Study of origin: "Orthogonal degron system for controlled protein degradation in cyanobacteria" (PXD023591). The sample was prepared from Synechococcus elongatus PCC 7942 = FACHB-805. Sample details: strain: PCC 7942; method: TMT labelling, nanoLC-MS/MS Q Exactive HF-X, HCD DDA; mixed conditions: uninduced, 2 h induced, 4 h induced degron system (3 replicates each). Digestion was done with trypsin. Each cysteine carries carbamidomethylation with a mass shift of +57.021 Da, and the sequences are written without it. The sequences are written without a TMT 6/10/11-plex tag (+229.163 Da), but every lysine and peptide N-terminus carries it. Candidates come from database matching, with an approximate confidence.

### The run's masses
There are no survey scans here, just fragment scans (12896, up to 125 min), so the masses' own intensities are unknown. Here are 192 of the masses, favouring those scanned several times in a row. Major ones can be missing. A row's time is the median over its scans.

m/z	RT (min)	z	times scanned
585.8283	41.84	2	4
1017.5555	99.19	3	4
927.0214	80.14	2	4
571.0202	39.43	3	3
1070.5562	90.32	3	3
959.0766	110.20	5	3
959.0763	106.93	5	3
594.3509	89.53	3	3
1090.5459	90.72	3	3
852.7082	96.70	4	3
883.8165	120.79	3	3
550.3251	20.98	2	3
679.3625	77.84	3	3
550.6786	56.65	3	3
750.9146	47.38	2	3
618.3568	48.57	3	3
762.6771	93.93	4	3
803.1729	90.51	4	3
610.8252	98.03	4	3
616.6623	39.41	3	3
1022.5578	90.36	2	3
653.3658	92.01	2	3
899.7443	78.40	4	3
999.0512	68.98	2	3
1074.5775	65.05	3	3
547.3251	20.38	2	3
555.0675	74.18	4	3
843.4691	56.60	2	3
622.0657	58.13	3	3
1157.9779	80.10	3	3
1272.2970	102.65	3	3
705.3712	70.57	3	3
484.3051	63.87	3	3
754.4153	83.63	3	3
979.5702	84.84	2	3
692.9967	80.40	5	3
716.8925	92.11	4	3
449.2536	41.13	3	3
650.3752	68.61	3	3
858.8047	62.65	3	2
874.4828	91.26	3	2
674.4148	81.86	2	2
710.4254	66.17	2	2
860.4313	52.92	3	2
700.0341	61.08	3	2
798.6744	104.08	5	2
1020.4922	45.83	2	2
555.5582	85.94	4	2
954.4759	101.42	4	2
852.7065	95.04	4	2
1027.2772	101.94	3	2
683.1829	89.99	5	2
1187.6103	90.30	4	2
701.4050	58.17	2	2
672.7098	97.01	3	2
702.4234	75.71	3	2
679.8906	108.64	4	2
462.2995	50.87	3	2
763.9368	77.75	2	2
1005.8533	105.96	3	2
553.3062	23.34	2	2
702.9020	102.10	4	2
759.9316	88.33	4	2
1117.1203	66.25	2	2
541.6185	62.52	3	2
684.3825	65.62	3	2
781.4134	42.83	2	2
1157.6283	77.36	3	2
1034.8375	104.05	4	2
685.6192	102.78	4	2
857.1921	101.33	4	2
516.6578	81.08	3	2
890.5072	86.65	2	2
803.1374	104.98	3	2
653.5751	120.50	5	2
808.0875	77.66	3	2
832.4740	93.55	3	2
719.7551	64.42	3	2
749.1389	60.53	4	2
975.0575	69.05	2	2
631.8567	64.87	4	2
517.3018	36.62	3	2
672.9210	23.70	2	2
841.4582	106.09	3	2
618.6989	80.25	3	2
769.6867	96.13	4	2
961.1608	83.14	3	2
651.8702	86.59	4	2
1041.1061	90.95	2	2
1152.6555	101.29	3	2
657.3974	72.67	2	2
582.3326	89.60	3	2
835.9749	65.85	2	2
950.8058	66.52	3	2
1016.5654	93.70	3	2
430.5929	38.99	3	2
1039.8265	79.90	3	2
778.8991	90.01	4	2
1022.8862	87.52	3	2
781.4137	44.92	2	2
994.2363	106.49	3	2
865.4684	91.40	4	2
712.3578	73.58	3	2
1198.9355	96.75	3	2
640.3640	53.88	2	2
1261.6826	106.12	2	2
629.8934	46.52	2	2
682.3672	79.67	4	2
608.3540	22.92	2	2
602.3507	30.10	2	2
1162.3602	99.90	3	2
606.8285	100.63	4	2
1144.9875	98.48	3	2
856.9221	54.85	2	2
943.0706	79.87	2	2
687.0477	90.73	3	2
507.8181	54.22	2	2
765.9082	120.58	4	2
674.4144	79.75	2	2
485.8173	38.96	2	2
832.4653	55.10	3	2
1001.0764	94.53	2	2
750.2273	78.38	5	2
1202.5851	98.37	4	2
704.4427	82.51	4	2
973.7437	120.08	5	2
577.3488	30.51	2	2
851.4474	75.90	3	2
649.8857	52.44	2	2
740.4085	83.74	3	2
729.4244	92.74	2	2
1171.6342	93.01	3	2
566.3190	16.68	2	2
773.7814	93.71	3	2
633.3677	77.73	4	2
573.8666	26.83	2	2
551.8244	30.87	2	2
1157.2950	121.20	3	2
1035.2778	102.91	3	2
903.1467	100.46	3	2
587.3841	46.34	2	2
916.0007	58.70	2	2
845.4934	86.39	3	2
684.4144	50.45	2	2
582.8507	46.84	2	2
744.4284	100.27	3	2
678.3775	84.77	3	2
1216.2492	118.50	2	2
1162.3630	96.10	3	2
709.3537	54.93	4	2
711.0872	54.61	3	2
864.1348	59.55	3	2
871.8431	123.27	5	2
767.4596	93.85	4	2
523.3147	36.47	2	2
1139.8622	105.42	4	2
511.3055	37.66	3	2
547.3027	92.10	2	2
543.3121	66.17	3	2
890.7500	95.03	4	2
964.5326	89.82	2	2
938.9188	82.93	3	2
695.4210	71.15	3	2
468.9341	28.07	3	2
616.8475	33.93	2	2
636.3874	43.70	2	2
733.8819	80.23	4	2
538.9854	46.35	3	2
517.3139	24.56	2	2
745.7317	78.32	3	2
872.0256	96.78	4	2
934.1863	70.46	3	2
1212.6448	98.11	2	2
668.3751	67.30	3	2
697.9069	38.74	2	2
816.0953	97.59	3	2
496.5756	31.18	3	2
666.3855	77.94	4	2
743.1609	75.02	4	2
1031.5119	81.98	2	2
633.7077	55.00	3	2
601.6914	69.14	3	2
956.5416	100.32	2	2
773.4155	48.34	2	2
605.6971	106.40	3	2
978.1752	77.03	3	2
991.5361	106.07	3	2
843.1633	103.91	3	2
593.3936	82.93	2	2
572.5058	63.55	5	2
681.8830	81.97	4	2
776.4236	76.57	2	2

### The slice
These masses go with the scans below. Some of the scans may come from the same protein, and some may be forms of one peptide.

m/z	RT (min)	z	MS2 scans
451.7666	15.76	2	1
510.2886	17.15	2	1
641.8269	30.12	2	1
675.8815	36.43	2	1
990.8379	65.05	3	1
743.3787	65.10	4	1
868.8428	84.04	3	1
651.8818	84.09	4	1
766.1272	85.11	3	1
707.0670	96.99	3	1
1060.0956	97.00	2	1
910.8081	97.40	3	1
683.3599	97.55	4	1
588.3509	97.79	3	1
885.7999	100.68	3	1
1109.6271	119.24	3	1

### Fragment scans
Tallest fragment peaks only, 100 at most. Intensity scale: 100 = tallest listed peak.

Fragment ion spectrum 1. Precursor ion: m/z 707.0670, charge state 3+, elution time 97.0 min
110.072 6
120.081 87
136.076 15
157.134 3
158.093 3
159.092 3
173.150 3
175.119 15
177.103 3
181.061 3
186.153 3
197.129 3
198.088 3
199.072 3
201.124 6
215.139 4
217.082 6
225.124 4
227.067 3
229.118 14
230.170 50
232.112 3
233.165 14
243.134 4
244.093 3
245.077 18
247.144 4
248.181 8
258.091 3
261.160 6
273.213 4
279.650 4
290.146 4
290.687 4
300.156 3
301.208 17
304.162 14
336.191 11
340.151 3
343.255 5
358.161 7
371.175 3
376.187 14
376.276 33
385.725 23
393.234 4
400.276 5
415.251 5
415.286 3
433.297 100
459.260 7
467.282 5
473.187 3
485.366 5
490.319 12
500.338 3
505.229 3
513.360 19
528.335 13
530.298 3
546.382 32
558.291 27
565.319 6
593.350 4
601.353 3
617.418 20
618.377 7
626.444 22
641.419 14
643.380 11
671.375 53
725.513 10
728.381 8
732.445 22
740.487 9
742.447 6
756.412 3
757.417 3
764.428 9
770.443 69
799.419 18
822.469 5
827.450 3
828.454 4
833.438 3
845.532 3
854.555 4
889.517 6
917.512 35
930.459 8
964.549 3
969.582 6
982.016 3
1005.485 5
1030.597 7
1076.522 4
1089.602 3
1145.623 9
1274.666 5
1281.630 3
Proposed peptide: APCIVFIDELDAIGK
Match confidence: very high, 99%
Next best: none found
What each peak is: 376.276: y1 | 433.297: y2 | 546.382: y3 | 617.418: y4 | 732.445: y5 | 845.532: y6 | 1089.602: y8 | 301.208: b1 | 558.291: b3 | 671.375: b4 | 770.443: b5 | 917.512: b6 | 1030.597: b7 | 1145.623: b8 | 1274.666: b9 | 415.286: y2-H2O | 273.213: a1 | 530.298: a3 | 643.380: a4 | 742.447: a5 | 889.517: a6 | 201.124: internal-ID-CO | 215.139: internal-EL-CO | 217.082: internal-DE-CO | 225.124: internal-EL-H2O | 227.067: internal-DE-H2O | 229.118: internal-ID | 233.165: internal-FI-CO | 243.134: internal-EL | 245.077: internal-DE | 247.144: internal-VF | 258.091: internal-PC | 261.160: internal-FI | 300.156: internal-LDA | 340.151: internal-IDE-H2O | 358.161: internal-IDE | 371.175: internal-PCI | 376.187: internal-FID | 473.187: internal-DELD | 505.229: internal-FIDE | 120.081: immonium F | 230.170: whole tag

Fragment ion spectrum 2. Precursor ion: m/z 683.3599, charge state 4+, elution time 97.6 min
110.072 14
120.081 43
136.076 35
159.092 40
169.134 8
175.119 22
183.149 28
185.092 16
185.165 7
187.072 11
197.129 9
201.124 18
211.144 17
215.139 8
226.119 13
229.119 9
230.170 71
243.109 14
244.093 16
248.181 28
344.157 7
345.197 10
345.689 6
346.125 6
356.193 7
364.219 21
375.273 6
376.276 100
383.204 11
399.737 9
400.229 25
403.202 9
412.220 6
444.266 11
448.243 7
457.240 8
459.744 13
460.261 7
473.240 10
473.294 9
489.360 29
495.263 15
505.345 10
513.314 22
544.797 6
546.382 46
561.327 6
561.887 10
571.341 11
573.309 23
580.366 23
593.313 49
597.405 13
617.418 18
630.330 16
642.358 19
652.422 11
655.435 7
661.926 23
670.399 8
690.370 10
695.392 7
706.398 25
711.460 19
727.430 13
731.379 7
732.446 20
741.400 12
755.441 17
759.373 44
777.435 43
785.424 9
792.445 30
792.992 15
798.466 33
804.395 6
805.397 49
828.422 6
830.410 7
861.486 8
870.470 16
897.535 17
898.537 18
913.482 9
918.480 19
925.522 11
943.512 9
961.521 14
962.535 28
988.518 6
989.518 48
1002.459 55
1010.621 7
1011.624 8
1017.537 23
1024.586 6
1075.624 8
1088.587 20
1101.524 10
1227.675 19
Proposed peptide: DVEGEAGDVLSTTPIFDLELPQR
Match confidence: very high, 99%
Next best: none found
What each peak is: 175.119: y1 | 400.229: y3 | 513.314: y4 | 642.358: y5 | 755.441: y6 | 870.470: y7 | 1017.537: y8 | 1227.675: y10 | 345.197: b1 | 444.266: b2 | 573.309: b3 | 630.330: b4 | 759.373: b5 | 830.410: b6 | 1002.459: b8 | 1101.524: b9 | 383.204: y3-NH3 | 913.482: y16-H2O++ | 731.379: a5 | 244.093: internal-AGD | 473.240: internal-PIFD | 120.081: immonium F | 230.170: whole tag
Probably mixed in: AM[Oxidation]LEDIAVLTGGQLITEDAGLK [z=4] - 376.276: y1 | 448.243: b2 | 489.360: y2 | 546.382: y3 | 561.327: b3 | 617.418: y4 | 690.370: b4 | 732.446: y5 | 805.397: b5 | 861.486: y6 | 918.480: b6 | 962.535: y7 | 989.518: b7 | 1075.624: y8 | 1088.587: b8

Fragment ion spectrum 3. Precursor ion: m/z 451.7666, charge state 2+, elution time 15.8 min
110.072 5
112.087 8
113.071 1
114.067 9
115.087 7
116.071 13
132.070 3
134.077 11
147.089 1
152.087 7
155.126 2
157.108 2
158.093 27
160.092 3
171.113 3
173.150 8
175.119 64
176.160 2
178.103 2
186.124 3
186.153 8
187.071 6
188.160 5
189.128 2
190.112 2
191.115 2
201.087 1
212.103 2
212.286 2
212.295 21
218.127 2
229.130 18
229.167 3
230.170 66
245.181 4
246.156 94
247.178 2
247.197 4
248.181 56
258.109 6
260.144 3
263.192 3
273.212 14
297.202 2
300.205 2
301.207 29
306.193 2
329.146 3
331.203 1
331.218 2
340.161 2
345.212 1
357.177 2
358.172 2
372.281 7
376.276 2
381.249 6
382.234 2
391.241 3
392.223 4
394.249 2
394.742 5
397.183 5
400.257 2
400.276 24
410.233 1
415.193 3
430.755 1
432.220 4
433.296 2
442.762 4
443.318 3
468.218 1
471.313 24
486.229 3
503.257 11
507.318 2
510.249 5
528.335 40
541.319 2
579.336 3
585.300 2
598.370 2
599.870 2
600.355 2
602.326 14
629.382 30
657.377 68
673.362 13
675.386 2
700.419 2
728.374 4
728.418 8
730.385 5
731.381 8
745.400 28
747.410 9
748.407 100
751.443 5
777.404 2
Proposed peptide: AVAGEAR
Match confidence: very high, 99%
Next best: none found
What each peak is: 175.119: y1 | 246.156: y2 | 432.220: y4 | 503.257: y5 | 602.326: y6 | 301.207: b1 | 400.276: b2 | 471.313: b3 | 528.335: b4 | 657.377: b5 | 728.418: b6 | 157.108: y1-H2O | 158.093: y1-NH3 | 229.130: y2-NH3 | 358.172: y3-NH3 | 415.193: y4-NH3 | 486.229: y5-NH3 | 585.300: y6-NH3 | 273.212: a1 | 372.281: a2 | 443.318: a3 | 629.382: a5 | 700.419: a6 | 442.762: prec-H2O++ | 171.113: internal-VA | 187.071: internal-GE | 201.087: internal-EA | 258.109: internal-AGE | 329.146: internal-AGEA | 357.177: internal-VAGE | 112.087: immonium R-NH3 | 230.170: whole tag

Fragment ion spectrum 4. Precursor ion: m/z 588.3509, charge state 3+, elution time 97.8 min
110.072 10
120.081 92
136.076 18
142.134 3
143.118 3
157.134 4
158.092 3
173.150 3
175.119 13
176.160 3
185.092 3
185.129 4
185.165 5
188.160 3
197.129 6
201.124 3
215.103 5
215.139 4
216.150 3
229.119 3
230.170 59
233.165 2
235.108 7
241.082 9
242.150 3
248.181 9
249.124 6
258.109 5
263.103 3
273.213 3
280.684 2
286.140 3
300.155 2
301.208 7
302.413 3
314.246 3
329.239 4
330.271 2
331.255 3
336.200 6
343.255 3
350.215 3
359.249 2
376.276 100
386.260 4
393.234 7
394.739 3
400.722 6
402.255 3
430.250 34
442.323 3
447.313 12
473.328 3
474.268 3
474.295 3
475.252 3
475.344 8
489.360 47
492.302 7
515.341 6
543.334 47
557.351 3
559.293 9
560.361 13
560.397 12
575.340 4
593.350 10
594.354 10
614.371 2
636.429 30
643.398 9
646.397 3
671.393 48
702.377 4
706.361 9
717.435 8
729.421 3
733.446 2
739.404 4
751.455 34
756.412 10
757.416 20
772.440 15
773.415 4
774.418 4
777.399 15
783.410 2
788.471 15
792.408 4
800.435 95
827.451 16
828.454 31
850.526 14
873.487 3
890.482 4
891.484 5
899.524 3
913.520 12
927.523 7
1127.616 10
Proposed peptide: AELQEIVDFLK
Match confidence: very high, 99%
Next best: none found
What each peak is: 376.276: y1 | 489.360: y2 | 636.429: y3 | 751.455: y4 | 850.526: y5 | 301.208: b1 | 430.250: b2 | 543.334: b3 | 671.393: b4 | 800.435: b5 | 913.520: b6 | 1127.616: b8 | 359.249: y1-NH3 | 733.446: y4-H2O | 783.410: b5-NH3 | 273.213: a1 | 402.255: a2 | 515.341: a3 | 643.398: a4 | 772.440: a5 | 215.103: internal-VD | 235.108: internal-DF-CO | 242.150: internal-LQ | 258.109: internal-QE | 263.103: internal-DF | 475.252: internal-IVDF | 120.081: immonium F | 230.170: whole tag

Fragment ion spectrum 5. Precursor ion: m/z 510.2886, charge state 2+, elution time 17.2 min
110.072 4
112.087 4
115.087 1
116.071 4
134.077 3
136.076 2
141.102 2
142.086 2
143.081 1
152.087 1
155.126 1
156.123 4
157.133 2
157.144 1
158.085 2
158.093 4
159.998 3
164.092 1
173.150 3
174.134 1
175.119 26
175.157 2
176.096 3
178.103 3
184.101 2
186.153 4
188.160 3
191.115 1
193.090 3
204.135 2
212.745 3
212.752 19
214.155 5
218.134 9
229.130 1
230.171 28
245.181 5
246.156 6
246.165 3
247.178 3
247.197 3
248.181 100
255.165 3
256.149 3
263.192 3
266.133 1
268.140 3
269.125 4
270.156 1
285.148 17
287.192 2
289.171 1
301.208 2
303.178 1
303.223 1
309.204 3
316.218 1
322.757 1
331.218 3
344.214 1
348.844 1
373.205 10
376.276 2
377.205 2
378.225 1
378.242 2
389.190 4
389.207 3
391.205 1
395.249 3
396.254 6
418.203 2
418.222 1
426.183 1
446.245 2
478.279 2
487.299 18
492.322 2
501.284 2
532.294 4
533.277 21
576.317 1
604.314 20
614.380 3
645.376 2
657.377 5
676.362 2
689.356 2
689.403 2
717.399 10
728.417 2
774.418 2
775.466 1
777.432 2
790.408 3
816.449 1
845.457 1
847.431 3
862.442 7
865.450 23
Proposed peptide: TSDAIQR
Match confidence: high, 90%
Next best: none found
What each peak is: 175.119: y1 | 303.178: y2 | 487.299: y4 | 689.356: y6 | 331.218: b1 | 533.277: b3 | 604.314: b4 | 717.399: b5 | 845.457: b6 | 158.093: y1-NH3 | 303.223: a1 | 576.317: a4 | 689.403: a5 | 501.284: prec-H2O++ | 112.087: immonium R-NH3 | 230.171: whole tag

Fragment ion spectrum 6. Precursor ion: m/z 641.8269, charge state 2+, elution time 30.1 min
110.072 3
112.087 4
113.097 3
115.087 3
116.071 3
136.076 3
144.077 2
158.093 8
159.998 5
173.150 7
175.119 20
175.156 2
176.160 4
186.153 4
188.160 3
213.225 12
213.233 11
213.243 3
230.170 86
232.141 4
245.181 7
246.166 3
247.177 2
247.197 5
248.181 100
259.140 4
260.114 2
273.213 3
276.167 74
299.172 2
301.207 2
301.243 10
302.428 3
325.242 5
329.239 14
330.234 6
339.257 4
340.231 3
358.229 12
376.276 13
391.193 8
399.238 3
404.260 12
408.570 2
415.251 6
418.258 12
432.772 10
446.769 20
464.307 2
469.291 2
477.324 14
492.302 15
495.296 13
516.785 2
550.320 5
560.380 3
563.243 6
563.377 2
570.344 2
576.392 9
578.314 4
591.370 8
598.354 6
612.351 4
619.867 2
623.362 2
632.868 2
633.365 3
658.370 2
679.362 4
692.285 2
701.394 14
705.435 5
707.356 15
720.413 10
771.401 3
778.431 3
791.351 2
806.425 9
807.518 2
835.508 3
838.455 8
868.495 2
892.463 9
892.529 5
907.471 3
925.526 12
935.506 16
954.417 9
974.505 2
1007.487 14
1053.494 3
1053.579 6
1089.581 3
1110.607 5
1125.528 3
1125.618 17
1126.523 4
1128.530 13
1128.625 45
Proposed peptide: VYVEGDDTR
Match confidence: very high, 99%
Next best: none found
What each peak is: 175.119: y1 | 276.167: y2 | 391.193: y3 | 563.243: y5 | 692.285: y6 | 791.351: y7 | 954.417: y8 | 329.239: b1 | 492.302: b2 | 591.370: b3 | 720.413: b4 | 892.463: b6 | 1007.487: b7 | 158.093: y1-NH3 | 259.140: y2-NH3 | 301.243: a1 | 464.307: a2 | 563.377: a3 | 112.087: immonium R-NH3 | 136.076: immonium Y | 230.170: whole tag

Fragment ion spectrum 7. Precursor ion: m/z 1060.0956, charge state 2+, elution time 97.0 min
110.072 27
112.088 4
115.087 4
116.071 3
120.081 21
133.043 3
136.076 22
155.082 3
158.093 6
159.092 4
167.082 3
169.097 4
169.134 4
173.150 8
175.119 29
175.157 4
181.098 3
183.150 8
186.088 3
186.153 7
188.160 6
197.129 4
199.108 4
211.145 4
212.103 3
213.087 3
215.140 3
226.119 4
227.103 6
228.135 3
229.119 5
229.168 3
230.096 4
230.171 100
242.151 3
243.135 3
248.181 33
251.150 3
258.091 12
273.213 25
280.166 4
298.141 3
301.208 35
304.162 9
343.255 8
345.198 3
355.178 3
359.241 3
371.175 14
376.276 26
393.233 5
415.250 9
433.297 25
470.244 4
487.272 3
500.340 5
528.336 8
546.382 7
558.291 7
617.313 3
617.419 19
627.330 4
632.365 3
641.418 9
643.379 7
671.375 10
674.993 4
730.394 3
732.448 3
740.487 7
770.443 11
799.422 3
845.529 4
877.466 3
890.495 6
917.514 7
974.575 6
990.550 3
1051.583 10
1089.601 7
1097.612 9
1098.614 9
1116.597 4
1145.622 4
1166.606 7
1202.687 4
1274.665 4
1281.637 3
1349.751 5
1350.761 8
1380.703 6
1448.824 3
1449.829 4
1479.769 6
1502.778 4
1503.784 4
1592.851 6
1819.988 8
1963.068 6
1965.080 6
The same neutral mass as scan 1, at another charge and at about the same time. Shared peaks include scan 1's b9, y1, y2, y3, y4, y5, y6 and y8.
Proposed peptide: APCIVFIDELDAIGK
Match confidence: very high, 99%
Next best: none found
What each peak is: 376.276: y1 | 433.297: y2 | 546.382: y3 | 617.419: y4 | 732.448: y5 | 845.529: y6 | 974.575: y7 | 1089.601: y8 | 1202.687: y9 | 1349.751: y10 | 1448.824: y11 | 301.208: b1 | 558.291: b3 | 671.375: b4 | 770.443: b5 | 917.514: b6 | 1145.622: b8 | 1274.665: b9 | 1502.778: b11 | 273.213: a1 | 643.379: a4 | 1051.583: prec-NH3++ | 242.151: internal-AIG | 371.175: internal-PCI | 470.244: internal-PCIV | 617.313: internal-PCIVF | 730.394: internal-PCIVFI | 120.081: immonium F | 133.043: immonium C(cam) | 230.171: whole tag | 1449.829: y11 iso1 | 1503.784: b11 iso1

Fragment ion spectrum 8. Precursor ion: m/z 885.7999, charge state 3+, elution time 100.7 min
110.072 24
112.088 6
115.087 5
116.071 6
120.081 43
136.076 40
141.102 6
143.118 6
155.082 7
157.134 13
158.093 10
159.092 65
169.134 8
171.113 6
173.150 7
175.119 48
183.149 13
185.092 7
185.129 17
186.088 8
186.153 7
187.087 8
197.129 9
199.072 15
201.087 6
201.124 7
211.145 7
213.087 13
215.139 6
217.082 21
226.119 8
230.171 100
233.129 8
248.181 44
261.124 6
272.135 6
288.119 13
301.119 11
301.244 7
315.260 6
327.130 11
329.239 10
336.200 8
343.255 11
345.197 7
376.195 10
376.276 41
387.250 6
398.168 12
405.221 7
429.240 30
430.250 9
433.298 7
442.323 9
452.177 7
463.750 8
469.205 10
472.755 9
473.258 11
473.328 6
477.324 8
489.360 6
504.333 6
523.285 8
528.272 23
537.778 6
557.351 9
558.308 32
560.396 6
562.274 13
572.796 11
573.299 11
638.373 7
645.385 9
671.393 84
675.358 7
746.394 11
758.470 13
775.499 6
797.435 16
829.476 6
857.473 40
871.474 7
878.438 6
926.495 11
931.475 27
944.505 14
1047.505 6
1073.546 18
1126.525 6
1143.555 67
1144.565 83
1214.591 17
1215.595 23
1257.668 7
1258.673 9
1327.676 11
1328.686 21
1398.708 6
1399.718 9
Proposed peptide: AEQLWSEAIALAPDNAALWSNR
Match confidence: very high, 99%
Next best: none found
What each peak is: 175.119: y1 | 376.195: y3 | 562.274: y4 | 675.358: y5 | 746.394: y6 | 931.475: y8 | 1143.555: y10 | 1214.591: y11 | 1327.676: y12 | 1398.708: y13 | 430.250: b2 | 558.308: b3 | 671.393: b4 | 857.473: b5 | 944.505: b6 | 1073.546: b7 | 1257.668: b9 | 158.093: y1-NH3 | 272.135: y2-NH3 | 1126.525: y10-NH3 | 926.495: b6-H2O | 829.476: a5 | 288.119: internal-SEA | 327.130: internal-PDN | 398.168: internal-APDN | 469.205: internal-PDNAA | 112.088: immonium R-NH3 | 159.092: immonium W | 230.171: whole tag | 1144.565: y10 iso1 | 1215.595: y11 iso1 | 1258.673: b9 iso1 | 1399.718: y13 iso1

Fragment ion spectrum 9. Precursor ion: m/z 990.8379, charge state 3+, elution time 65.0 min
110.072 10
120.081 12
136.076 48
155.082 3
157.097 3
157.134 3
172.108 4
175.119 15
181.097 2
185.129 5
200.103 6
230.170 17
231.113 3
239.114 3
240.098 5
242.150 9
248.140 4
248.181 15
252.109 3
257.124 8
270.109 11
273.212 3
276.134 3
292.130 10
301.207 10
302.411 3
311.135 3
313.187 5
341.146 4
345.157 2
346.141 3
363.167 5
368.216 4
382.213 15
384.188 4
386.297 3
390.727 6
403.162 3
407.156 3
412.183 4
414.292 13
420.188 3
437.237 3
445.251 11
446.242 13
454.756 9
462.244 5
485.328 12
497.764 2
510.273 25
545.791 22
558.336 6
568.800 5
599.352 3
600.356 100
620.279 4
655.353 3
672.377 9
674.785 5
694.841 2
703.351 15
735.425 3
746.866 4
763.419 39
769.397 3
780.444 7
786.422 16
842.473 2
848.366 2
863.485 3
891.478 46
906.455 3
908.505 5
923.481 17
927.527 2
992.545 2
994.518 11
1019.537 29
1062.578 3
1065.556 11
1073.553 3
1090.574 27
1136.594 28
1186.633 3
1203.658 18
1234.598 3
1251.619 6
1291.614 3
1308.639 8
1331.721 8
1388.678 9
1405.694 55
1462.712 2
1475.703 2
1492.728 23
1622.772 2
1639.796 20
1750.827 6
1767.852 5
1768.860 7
Proposed peptide: AIADYQQALQFSPGDAAAHNNLGNVR
Match confidence: very high, 99%
Next best: none found
What each peak is: 175.119: y1 | 445.251: y4 | 558.336: y5 | 672.377: y6 | 786.422: y7 | 923.481: y8 | 462.244: y8++ | 994.518: y9 | 497.764: y9++ | 1065.556: y10 | 1136.594: y11 | 568.800: y11++ | 1251.619: y12 | 1308.639: y13 | 1405.694: y14 | 703.351: y14++ | 1492.728: y15 | 746.866: y15++ | 1639.796: y16 | 1767.852: y17 | 301.207: b1 | 414.292: b2 | 485.328: b3 | 600.356: b4 | 763.419: b5 | 891.478: b6 | 1019.537: b7 | 1090.574: b8 | 1203.658: b9 | 1331.721: b10 | 655.353: y6-NH3 | 769.397: y7-NH3 | 906.455: y8-NH3 | 1234.598: y12-NH3 | 1291.614: y13-NH3 | 1388.678: y14-NH3 | 694.841: y14-NH3++ | 1475.703: y15-NH3 | 1622.772: y16-NH3 | 1750.827: y17-NH3 | 1073.553: b8-NH3 | 1186.633: b9-NH3 | 273.212: a1 | 386.297: a2 | 735.425: a5 | 863.485: a6 | 1062.578: a8 | 155.082: internal-PG | 157.134: internal-IA-CO | 172.108: internal-QA-CO | 185.129: internal-IA | 200.103: internal-QA | 242.150: internal-LQ | 248.140: internal-QF-CO | 252.109: internal-HN | 257.124: internal-QQ | 270.109: internal-PGD | 276.134: internal-QF | 292.130: internal-YQ | 313.187: internal-QAL | 341.146: internal-PGDA | 345.157: internal-QFS-H2O | 363.167: internal-QFS | 407.156: internal-DYQ | 412.183: internal-PGDAA | 420.188: internal-YQQ | 110.072: immonium H | 120.081: immonium F | 136.076: immonium Y | 230.170: whole tag | 1768.860: y17 iso1

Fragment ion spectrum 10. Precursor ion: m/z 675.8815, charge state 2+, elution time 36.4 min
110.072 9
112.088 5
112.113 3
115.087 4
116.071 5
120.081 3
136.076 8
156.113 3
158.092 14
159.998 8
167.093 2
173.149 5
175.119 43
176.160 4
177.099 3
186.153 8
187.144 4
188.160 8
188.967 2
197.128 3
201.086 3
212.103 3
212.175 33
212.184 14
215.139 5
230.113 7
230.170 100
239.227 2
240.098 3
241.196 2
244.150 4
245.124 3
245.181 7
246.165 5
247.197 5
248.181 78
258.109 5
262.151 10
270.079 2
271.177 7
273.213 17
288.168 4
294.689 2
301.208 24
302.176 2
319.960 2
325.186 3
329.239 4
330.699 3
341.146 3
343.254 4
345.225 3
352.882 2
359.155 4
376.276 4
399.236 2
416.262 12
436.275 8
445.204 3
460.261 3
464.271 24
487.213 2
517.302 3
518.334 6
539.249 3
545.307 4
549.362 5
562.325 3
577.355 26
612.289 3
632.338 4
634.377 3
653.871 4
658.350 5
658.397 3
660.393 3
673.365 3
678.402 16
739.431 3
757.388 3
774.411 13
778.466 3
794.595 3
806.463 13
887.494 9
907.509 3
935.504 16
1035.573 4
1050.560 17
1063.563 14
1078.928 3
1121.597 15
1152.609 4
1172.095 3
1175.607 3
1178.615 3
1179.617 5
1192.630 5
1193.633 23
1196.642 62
Proposed peptide: AYITQEQIR
Match confidence: very high, 99%
Next best: none found
What each peak is: 175.119: y1 | 416.262: y3 | 545.307: y4 | 673.365: y5 | 774.411: y6 | 887.494: y7 | 1050.560: y8 | 301.208: b1 | 464.271: b2 | 577.355: b3 | 678.402: b4 | 806.463: b5 | 935.504: b6 | 1063.563: b7 | 158.092: y1-NH3 | 271.177: y2-NH3 | 399.236: y3-NH3 | 757.388: y6-NH3 | 660.393: b4-H2O | 273.213: a1 | 436.275: a2 | 549.362: a3 | 778.466: a5 | 907.509: a6 | 1035.573: a7 | 341.146: internal-TQE-H2O | 359.155: internal-TQE | 487.213: internal-TQEQ | 112.088: immonium R-NH3 | 136.076: immonium Y | 230.170: whole tag

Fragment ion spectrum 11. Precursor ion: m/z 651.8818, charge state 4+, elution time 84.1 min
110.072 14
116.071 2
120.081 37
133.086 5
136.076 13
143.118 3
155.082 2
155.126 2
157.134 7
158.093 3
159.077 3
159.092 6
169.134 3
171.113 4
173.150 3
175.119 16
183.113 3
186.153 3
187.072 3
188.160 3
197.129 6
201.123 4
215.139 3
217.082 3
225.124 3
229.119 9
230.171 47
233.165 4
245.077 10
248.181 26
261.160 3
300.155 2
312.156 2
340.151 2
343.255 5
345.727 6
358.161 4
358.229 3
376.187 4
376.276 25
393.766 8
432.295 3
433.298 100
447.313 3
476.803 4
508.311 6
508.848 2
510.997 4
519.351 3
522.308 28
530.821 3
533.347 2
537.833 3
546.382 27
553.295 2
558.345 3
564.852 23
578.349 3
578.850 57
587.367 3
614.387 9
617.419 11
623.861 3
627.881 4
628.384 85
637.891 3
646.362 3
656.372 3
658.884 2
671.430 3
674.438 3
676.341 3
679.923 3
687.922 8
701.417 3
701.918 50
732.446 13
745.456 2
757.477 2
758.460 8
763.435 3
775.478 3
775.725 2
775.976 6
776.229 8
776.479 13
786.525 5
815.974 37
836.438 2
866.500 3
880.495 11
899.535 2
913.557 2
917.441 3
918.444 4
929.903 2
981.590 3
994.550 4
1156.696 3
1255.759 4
Against scan 1, this peptide measures about 485.32 Da heavier. Recurring here: scan 1's y1, y2, y3, y4 and y5. Moved by the same mass: that scan's b1 to 786.525 (b3 here), b4 to 1156.696 (b6 here), b5 to 1255.759 (b7 here).
Proposed peptide: QKAPCIVFIDELDAIGK
Match confidence: very high, 99%
Next best: none found
What each peak is: 376.276: y1 | 433.298: y2 | 546.382: y3 | 617.419: y4 | 732.446: y5 | 358.229: b1 | 786.525: b3 | 393.766: b3++ | 522.308: b5++ | 1156.696: b6 | 578.850: b6++ | 1255.759: b7 | 628.384: b7++ | 701.918: b8++ | 758.460: b9++ | 815.974: b10++ | 880.495: b11++ | 994.550: b13++ | 143.118: internal-IG-CO | 159.077: internal-DA-CO | 171.113: internal-IG | 187.072: internal-DA | 201.123: internal-ID-CO | 217.082: internal-DE-CO | 229.119: internal-ID | 233.165: internal-FI-CO | 245.077: internal-DE | 261.160: internal-FI | 300.155: internal-LDA | 340.151: internal-IDE-H2O | 358.161: internal-IDE | 376.187: internal-FID | 120.081: immonium F | 230.171: whole tag

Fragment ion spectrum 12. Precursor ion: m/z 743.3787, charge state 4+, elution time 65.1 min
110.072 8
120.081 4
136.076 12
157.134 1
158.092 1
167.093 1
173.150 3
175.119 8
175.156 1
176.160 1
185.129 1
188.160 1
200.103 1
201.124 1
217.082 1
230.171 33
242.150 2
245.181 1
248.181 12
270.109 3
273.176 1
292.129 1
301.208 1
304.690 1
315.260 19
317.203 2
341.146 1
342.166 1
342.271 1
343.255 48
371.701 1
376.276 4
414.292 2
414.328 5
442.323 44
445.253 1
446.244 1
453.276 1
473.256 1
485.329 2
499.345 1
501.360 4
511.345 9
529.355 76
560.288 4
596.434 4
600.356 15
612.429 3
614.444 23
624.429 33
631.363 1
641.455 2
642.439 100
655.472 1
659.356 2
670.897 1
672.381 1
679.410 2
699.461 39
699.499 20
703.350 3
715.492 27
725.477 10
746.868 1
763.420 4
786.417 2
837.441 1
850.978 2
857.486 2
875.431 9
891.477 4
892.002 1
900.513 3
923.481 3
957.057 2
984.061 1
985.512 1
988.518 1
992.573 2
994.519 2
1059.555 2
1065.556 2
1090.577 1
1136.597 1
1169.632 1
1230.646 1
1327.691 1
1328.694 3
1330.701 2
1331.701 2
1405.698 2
The same neutral mass as scan 9, at another charge and at about the same time. The peaks in common include scan 9's y7, y8, y9, y10, y11, y14, y14++ and y15++.
Proposed peptide: AIADYQQALQFSPGDAAAHNNLGNVR
Match confidence: high, 90%
Next best: none found
What each peak is: 175.119: y1 | 445.253: y4 | 672.381: y6 | 786.417: y7 | 923.481: y8 | 994.519: y9 | 1065.556: y10 | 1136.597: y11 | 1405.698: y14 | 703.350: y14++ | 746.868: y15++ | 301.208: b1 | 414.292: b2 | 485.329: b3 | 600.356: b4 | 763.420: b5 | 891.477: b6 | 1090.577: b8 | 158.092: y1-NH3 | 560.288: y11-NH3++ | 875.431: y17-H2O++ | 110.072: immonium H | 120.081: immonium F | 136.076: immonium Y | 230.171: whole tag

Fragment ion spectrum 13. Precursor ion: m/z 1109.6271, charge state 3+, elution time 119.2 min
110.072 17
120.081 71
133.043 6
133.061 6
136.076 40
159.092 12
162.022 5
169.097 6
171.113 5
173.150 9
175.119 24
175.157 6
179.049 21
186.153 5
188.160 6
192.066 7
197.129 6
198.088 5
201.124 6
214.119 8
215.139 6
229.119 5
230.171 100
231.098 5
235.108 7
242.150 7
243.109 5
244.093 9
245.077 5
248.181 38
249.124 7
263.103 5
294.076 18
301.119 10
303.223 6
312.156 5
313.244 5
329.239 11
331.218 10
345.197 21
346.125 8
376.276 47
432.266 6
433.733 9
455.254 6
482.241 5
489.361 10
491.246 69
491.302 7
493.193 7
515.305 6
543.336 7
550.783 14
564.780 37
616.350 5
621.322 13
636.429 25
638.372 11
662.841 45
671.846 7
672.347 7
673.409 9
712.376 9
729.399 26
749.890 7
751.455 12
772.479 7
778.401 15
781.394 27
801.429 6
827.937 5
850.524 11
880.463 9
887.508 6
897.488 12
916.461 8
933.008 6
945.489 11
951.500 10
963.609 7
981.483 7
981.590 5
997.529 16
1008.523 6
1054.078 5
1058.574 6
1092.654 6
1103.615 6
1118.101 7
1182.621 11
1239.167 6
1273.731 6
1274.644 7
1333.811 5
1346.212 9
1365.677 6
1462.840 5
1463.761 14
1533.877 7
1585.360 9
Relative to scan 4, the neutral mass is about 1563.83 Da heavier. Shared peaks include scan 4's y1, y2, y3, y4 and y5.
Proposed peptide: TTFSDVAGVEEAKAELQEIVDFLK
Match confidence: high, 90%
Next best: none found
What each peak is: 376.276: y1 | 489.361: y2 | 636.429: y3 | 751.455: y4 | 850.524: y5 | 963.609: y6 | 1092.654: y7 | 1462.840: y10 | 1533.877: y11 | 981.590: y13++ | 1273.731: y19++ | 331.218: b1 | 432.266: b2 | 781.394: b5 | 880.463: b6 | 951.500: b7 | 1008.523: b8 | 1365.677: b11 | 897.488: b13++ | 933.008: b14++ | 997.529: b15++ | 1054.078: b16++ | 1118.101: b17++ | 1182.621: b18++ | 1239.167: b19++ | 1346.212: b21++ | 303.223: a1 | 1103.615: prec-H2O+++ | 120.081: immonium F | 230.171: whole tag

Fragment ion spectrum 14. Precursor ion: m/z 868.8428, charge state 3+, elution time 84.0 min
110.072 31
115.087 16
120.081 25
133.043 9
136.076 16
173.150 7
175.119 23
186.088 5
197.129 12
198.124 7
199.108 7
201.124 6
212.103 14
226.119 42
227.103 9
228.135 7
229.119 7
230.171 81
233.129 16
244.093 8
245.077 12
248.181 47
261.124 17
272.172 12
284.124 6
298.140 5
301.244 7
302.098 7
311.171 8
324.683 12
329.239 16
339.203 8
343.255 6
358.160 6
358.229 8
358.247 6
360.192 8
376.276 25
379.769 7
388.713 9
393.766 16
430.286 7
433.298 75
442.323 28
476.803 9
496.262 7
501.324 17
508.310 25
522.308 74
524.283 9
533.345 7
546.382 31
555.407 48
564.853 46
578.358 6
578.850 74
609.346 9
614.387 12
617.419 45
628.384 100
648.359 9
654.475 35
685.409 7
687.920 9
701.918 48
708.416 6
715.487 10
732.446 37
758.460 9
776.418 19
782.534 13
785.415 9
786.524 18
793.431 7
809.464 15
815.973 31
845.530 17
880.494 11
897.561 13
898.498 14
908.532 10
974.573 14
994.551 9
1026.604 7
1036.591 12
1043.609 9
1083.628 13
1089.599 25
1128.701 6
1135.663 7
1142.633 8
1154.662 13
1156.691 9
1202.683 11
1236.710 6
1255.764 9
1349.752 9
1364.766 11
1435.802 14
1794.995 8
The same neutral mass as scan 11, at another charge and at about the same time. Recurring here: that scan's b10++, b11++, b13++, y1, y2, y3, y4 and y5.
Proposed peptide: QKAPCIVFIDELDAIGK
Match confidence: very high, 99%
Next best: none found
What each peak is: 376.276: y1 | 433.298: y2 | 546.382: y3 | 617.419: y4 | 732.446: y5 | 845.530: y6 | 974.573: y7 | 1089.599: y8 | 1202.683: y9 | 1349.752: y10 | 358.229: b1 | 715.487: b2 | 358.247: b2++ | 786.524: b3 | 393.766: b3++ | 1043.609: b5 | 522.308: b5++ | 1156.691: b6 | 578.850: b6++ | 1255.764: b7 | 628.384: b7++ | 701.918: b8++ | 758.460: b9++ | 815.973: b10++ | 880.494: b11++ | 994.551: b13++ | 1128.701: a6 | 201.124: internal-ID-CO | 229.119: internal-ID | 245.077: internal-DE | 358.160: internal-IDE | 120.081: immonium F | 133.043: immonium C(cam) | 230.171: whole tag
Probably mixed in: VLLVQDEGAPQIGQPYVAGATVQVTVLSHPR [z=4] - 175.119: y1 | 272.172: y2 | 442.323: b2 | 496.262: y4 | 555.407: b3 | 609.346: y5 | 654.475: b4 | 708.416: y6 | 782.534: b5 | 809.464: y7 | 897.561: b6 | 908.532: y8 | 1026.604: b7 | 1036.591: y9 | 1083.628: b8 | 1135.663: y10 | 1154.662: b9 | 1236.710: y11 | 1364.766: y13 | 1435.802: y14 | 1794.995: y17

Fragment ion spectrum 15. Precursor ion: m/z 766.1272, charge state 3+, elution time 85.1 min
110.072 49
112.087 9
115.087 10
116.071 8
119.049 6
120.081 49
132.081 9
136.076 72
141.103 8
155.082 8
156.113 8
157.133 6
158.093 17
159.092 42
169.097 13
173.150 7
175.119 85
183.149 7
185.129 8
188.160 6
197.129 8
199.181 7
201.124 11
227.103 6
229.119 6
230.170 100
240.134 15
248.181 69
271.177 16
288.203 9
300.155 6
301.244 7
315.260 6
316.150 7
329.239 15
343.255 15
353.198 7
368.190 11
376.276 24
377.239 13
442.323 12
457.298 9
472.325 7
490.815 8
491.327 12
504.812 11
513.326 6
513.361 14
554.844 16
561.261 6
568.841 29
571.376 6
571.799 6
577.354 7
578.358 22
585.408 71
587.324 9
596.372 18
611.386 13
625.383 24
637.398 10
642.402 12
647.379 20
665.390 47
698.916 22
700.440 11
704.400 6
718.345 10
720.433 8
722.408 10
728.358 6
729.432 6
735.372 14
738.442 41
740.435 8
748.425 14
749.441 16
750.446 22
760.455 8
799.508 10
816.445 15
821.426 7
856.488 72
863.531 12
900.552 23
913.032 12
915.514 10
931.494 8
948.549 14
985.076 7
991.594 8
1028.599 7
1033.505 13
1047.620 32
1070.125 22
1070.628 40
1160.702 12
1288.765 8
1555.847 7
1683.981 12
Proposed peptide: VQRPGLQQLFTVDLAILR
Match confidence: very high, 99%
Next best: none found
What each peak is: 175.119: y1 | 288.203: y2 | 472.325: y4 | 585.408: y5 | 700.440: y6 | 799.508: y7 | 900.552: y8 | 1047.620: y9 | 1160.702: y10 | 1288.765: y11 | 1683.981: y15 | 329.239: b1 | 457.298: b2 | 504.812: b7++ | 568.841: b8++ | 625.383: b9++ | 698.916: b10++ | 749.441: b11++ | 856.488: b13++ | 913.032: b14++ | 948.549: b15++ | 158.093: y1-NH3 | 271.177: y2-NH3 | 596.372: b3-NH3 | 750.446: b5-NH3 | 863.531: b6-NH3 | 991.594: b7-NH3 | 740.435: b11-H2O++ | 301.244: a1 | 760.455: prec-NH3+++ | 300.155: internal-DLA | 316.150: internal-TVD | 112.087: immonium R-NH3 | 120.081: immonium F | 230.170: whole tag

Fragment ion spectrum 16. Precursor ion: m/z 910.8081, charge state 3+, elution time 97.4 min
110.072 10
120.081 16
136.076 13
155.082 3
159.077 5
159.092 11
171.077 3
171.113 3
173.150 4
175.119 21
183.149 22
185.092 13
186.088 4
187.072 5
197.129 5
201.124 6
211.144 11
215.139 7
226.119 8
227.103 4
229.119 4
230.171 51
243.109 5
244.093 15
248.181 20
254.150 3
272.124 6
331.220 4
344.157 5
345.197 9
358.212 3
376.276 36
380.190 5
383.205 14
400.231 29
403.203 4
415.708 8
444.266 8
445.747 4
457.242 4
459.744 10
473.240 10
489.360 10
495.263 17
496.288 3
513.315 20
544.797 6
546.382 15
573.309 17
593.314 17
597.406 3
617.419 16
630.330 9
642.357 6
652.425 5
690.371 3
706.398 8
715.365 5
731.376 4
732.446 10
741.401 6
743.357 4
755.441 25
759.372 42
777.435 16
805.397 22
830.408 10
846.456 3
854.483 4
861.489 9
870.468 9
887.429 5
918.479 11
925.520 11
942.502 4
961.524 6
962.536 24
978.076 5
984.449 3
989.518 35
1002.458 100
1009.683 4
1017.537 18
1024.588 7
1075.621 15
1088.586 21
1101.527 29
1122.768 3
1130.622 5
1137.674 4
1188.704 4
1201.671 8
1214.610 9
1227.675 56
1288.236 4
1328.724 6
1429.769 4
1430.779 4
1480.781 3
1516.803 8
The same neutral mass as scan 2, at another charge and at about the same time. The peaks in common include that scan's y1, y3, y4, y5, y6, y7, y8 and y10.
Proposed peptide: DVEGEAGDVLSTTPIFDLELPQR
Match confidence: very high, 99%
Next best: none found
What each peak is: 175.119: y1 | 400.231: y3 | 513.315: y4 | 642.357: y5 | 755.441: y6 | 870.468: y7 | 1017.537: y8 | 1130.622: y9 | 1227.675: y10 | 1328.724: y11 | 1429.769: y12 | 1516.803: y13 | 345.197: b1 | 444.266: b2 | 573.309: b3 | 630.330: b4 | 759.372: b5 | 830.408: b6 | 887.429: b7 | 1002.458: b8 | 1101.527: b9 | 1214.610: b10 | 383.205: y3-NH3 | 496.288: y4-NH3 | 984.449: b8-H2O | 731.376: a5 | 159.077: internal-EG-CO | 183.149: internal-PI-CO | 187.072: internal-EG | 201.124: internal-LS | 211.144: internal-PI | 226.119: internal-PQ | 229.119: internal-VE | 244.093: internal-AGD | 272.124: internal-GDV | 358.212: internal-PIF | 473.240: internal-PIFD | 715.365: internal-PIFDLE | 120.081: immonium F | 230.171: whole tag | 1430.779: y12 iso1
Probably mixed in: AM[Oxidation]LEDIAVLTGGQLITEDAGLK [z=3] - 376.276: y1 | 489.360: y2 | 546.382: y3 | 617.419: y4 | 690.371: b4 | 732.446: y5 | 805.397: b5 | 861.489: y6 | 918.479: b6 | 962.536: y7 | 989.518: b7 | 1075.621: y8 | 1088.586: b8 | 1188.704: y9 | 1201.671: b9

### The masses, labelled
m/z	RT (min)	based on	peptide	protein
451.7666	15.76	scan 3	AVAGEAR	ftsH
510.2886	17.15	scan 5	TSDAIQR	TPR repeat (Q31LR7)
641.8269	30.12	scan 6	VYVEGDDTR	ftsH
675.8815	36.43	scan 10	AYITQEQIR	ftsH
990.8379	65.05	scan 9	AIADYQQALQFSPGDAAAHNNLGNVR	TPR repeat (Q31LR7)
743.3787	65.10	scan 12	AIADYQQALQFSPGDAAAHNNLGNVR	TPR repeat (Q31LR7)
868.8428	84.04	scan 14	QKAPCIVFIDELDAIGK	ftsH
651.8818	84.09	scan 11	QKAPCIVFIDELDAIGK	ftsH
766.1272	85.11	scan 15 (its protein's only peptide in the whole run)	VQRPGLQQLFTVDLAILR	ABC1 atypical kinase-like domain-containing protein (Q31PX1) (rests on one peptide)
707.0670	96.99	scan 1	APCIVFIDELDAIGK	ftsH
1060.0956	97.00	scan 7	APCIVFIDELDAIGK	ftsH
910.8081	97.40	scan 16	DVEGEAGDVLSTTPIFDLELPQR	ftsH
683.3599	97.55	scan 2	DVEGEAGDVLSTTPIFDLELPQR	ftsH
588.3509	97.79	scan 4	AELQEIVDFLK	ftsH
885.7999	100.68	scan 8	AEQLWSEAIALAPDNAALWSNR	TPR repeat (Q31LR7)
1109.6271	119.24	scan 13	TTFSDVAGVEEAKAELQEIVDFLK	ftsH

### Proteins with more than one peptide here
- Scans 1, 2, 3, 4, 6, 7, 10, 11, 13, 14 and 16: 8 peptides of ATP-dependent zinc metalloprotease FtsH (ftsH, Q31NM5). These scans cover residues 61-69, 74-96, 157-189, 221-227 and 259-275 of its 623 residues.
- Scans 5, 8, 9 and 12: 3 peptides of TPR repeat (Synpcc7942_1972, Q31LR7). These scans cover residues 44-65, 112-137 and 177-183 of its 255 residues.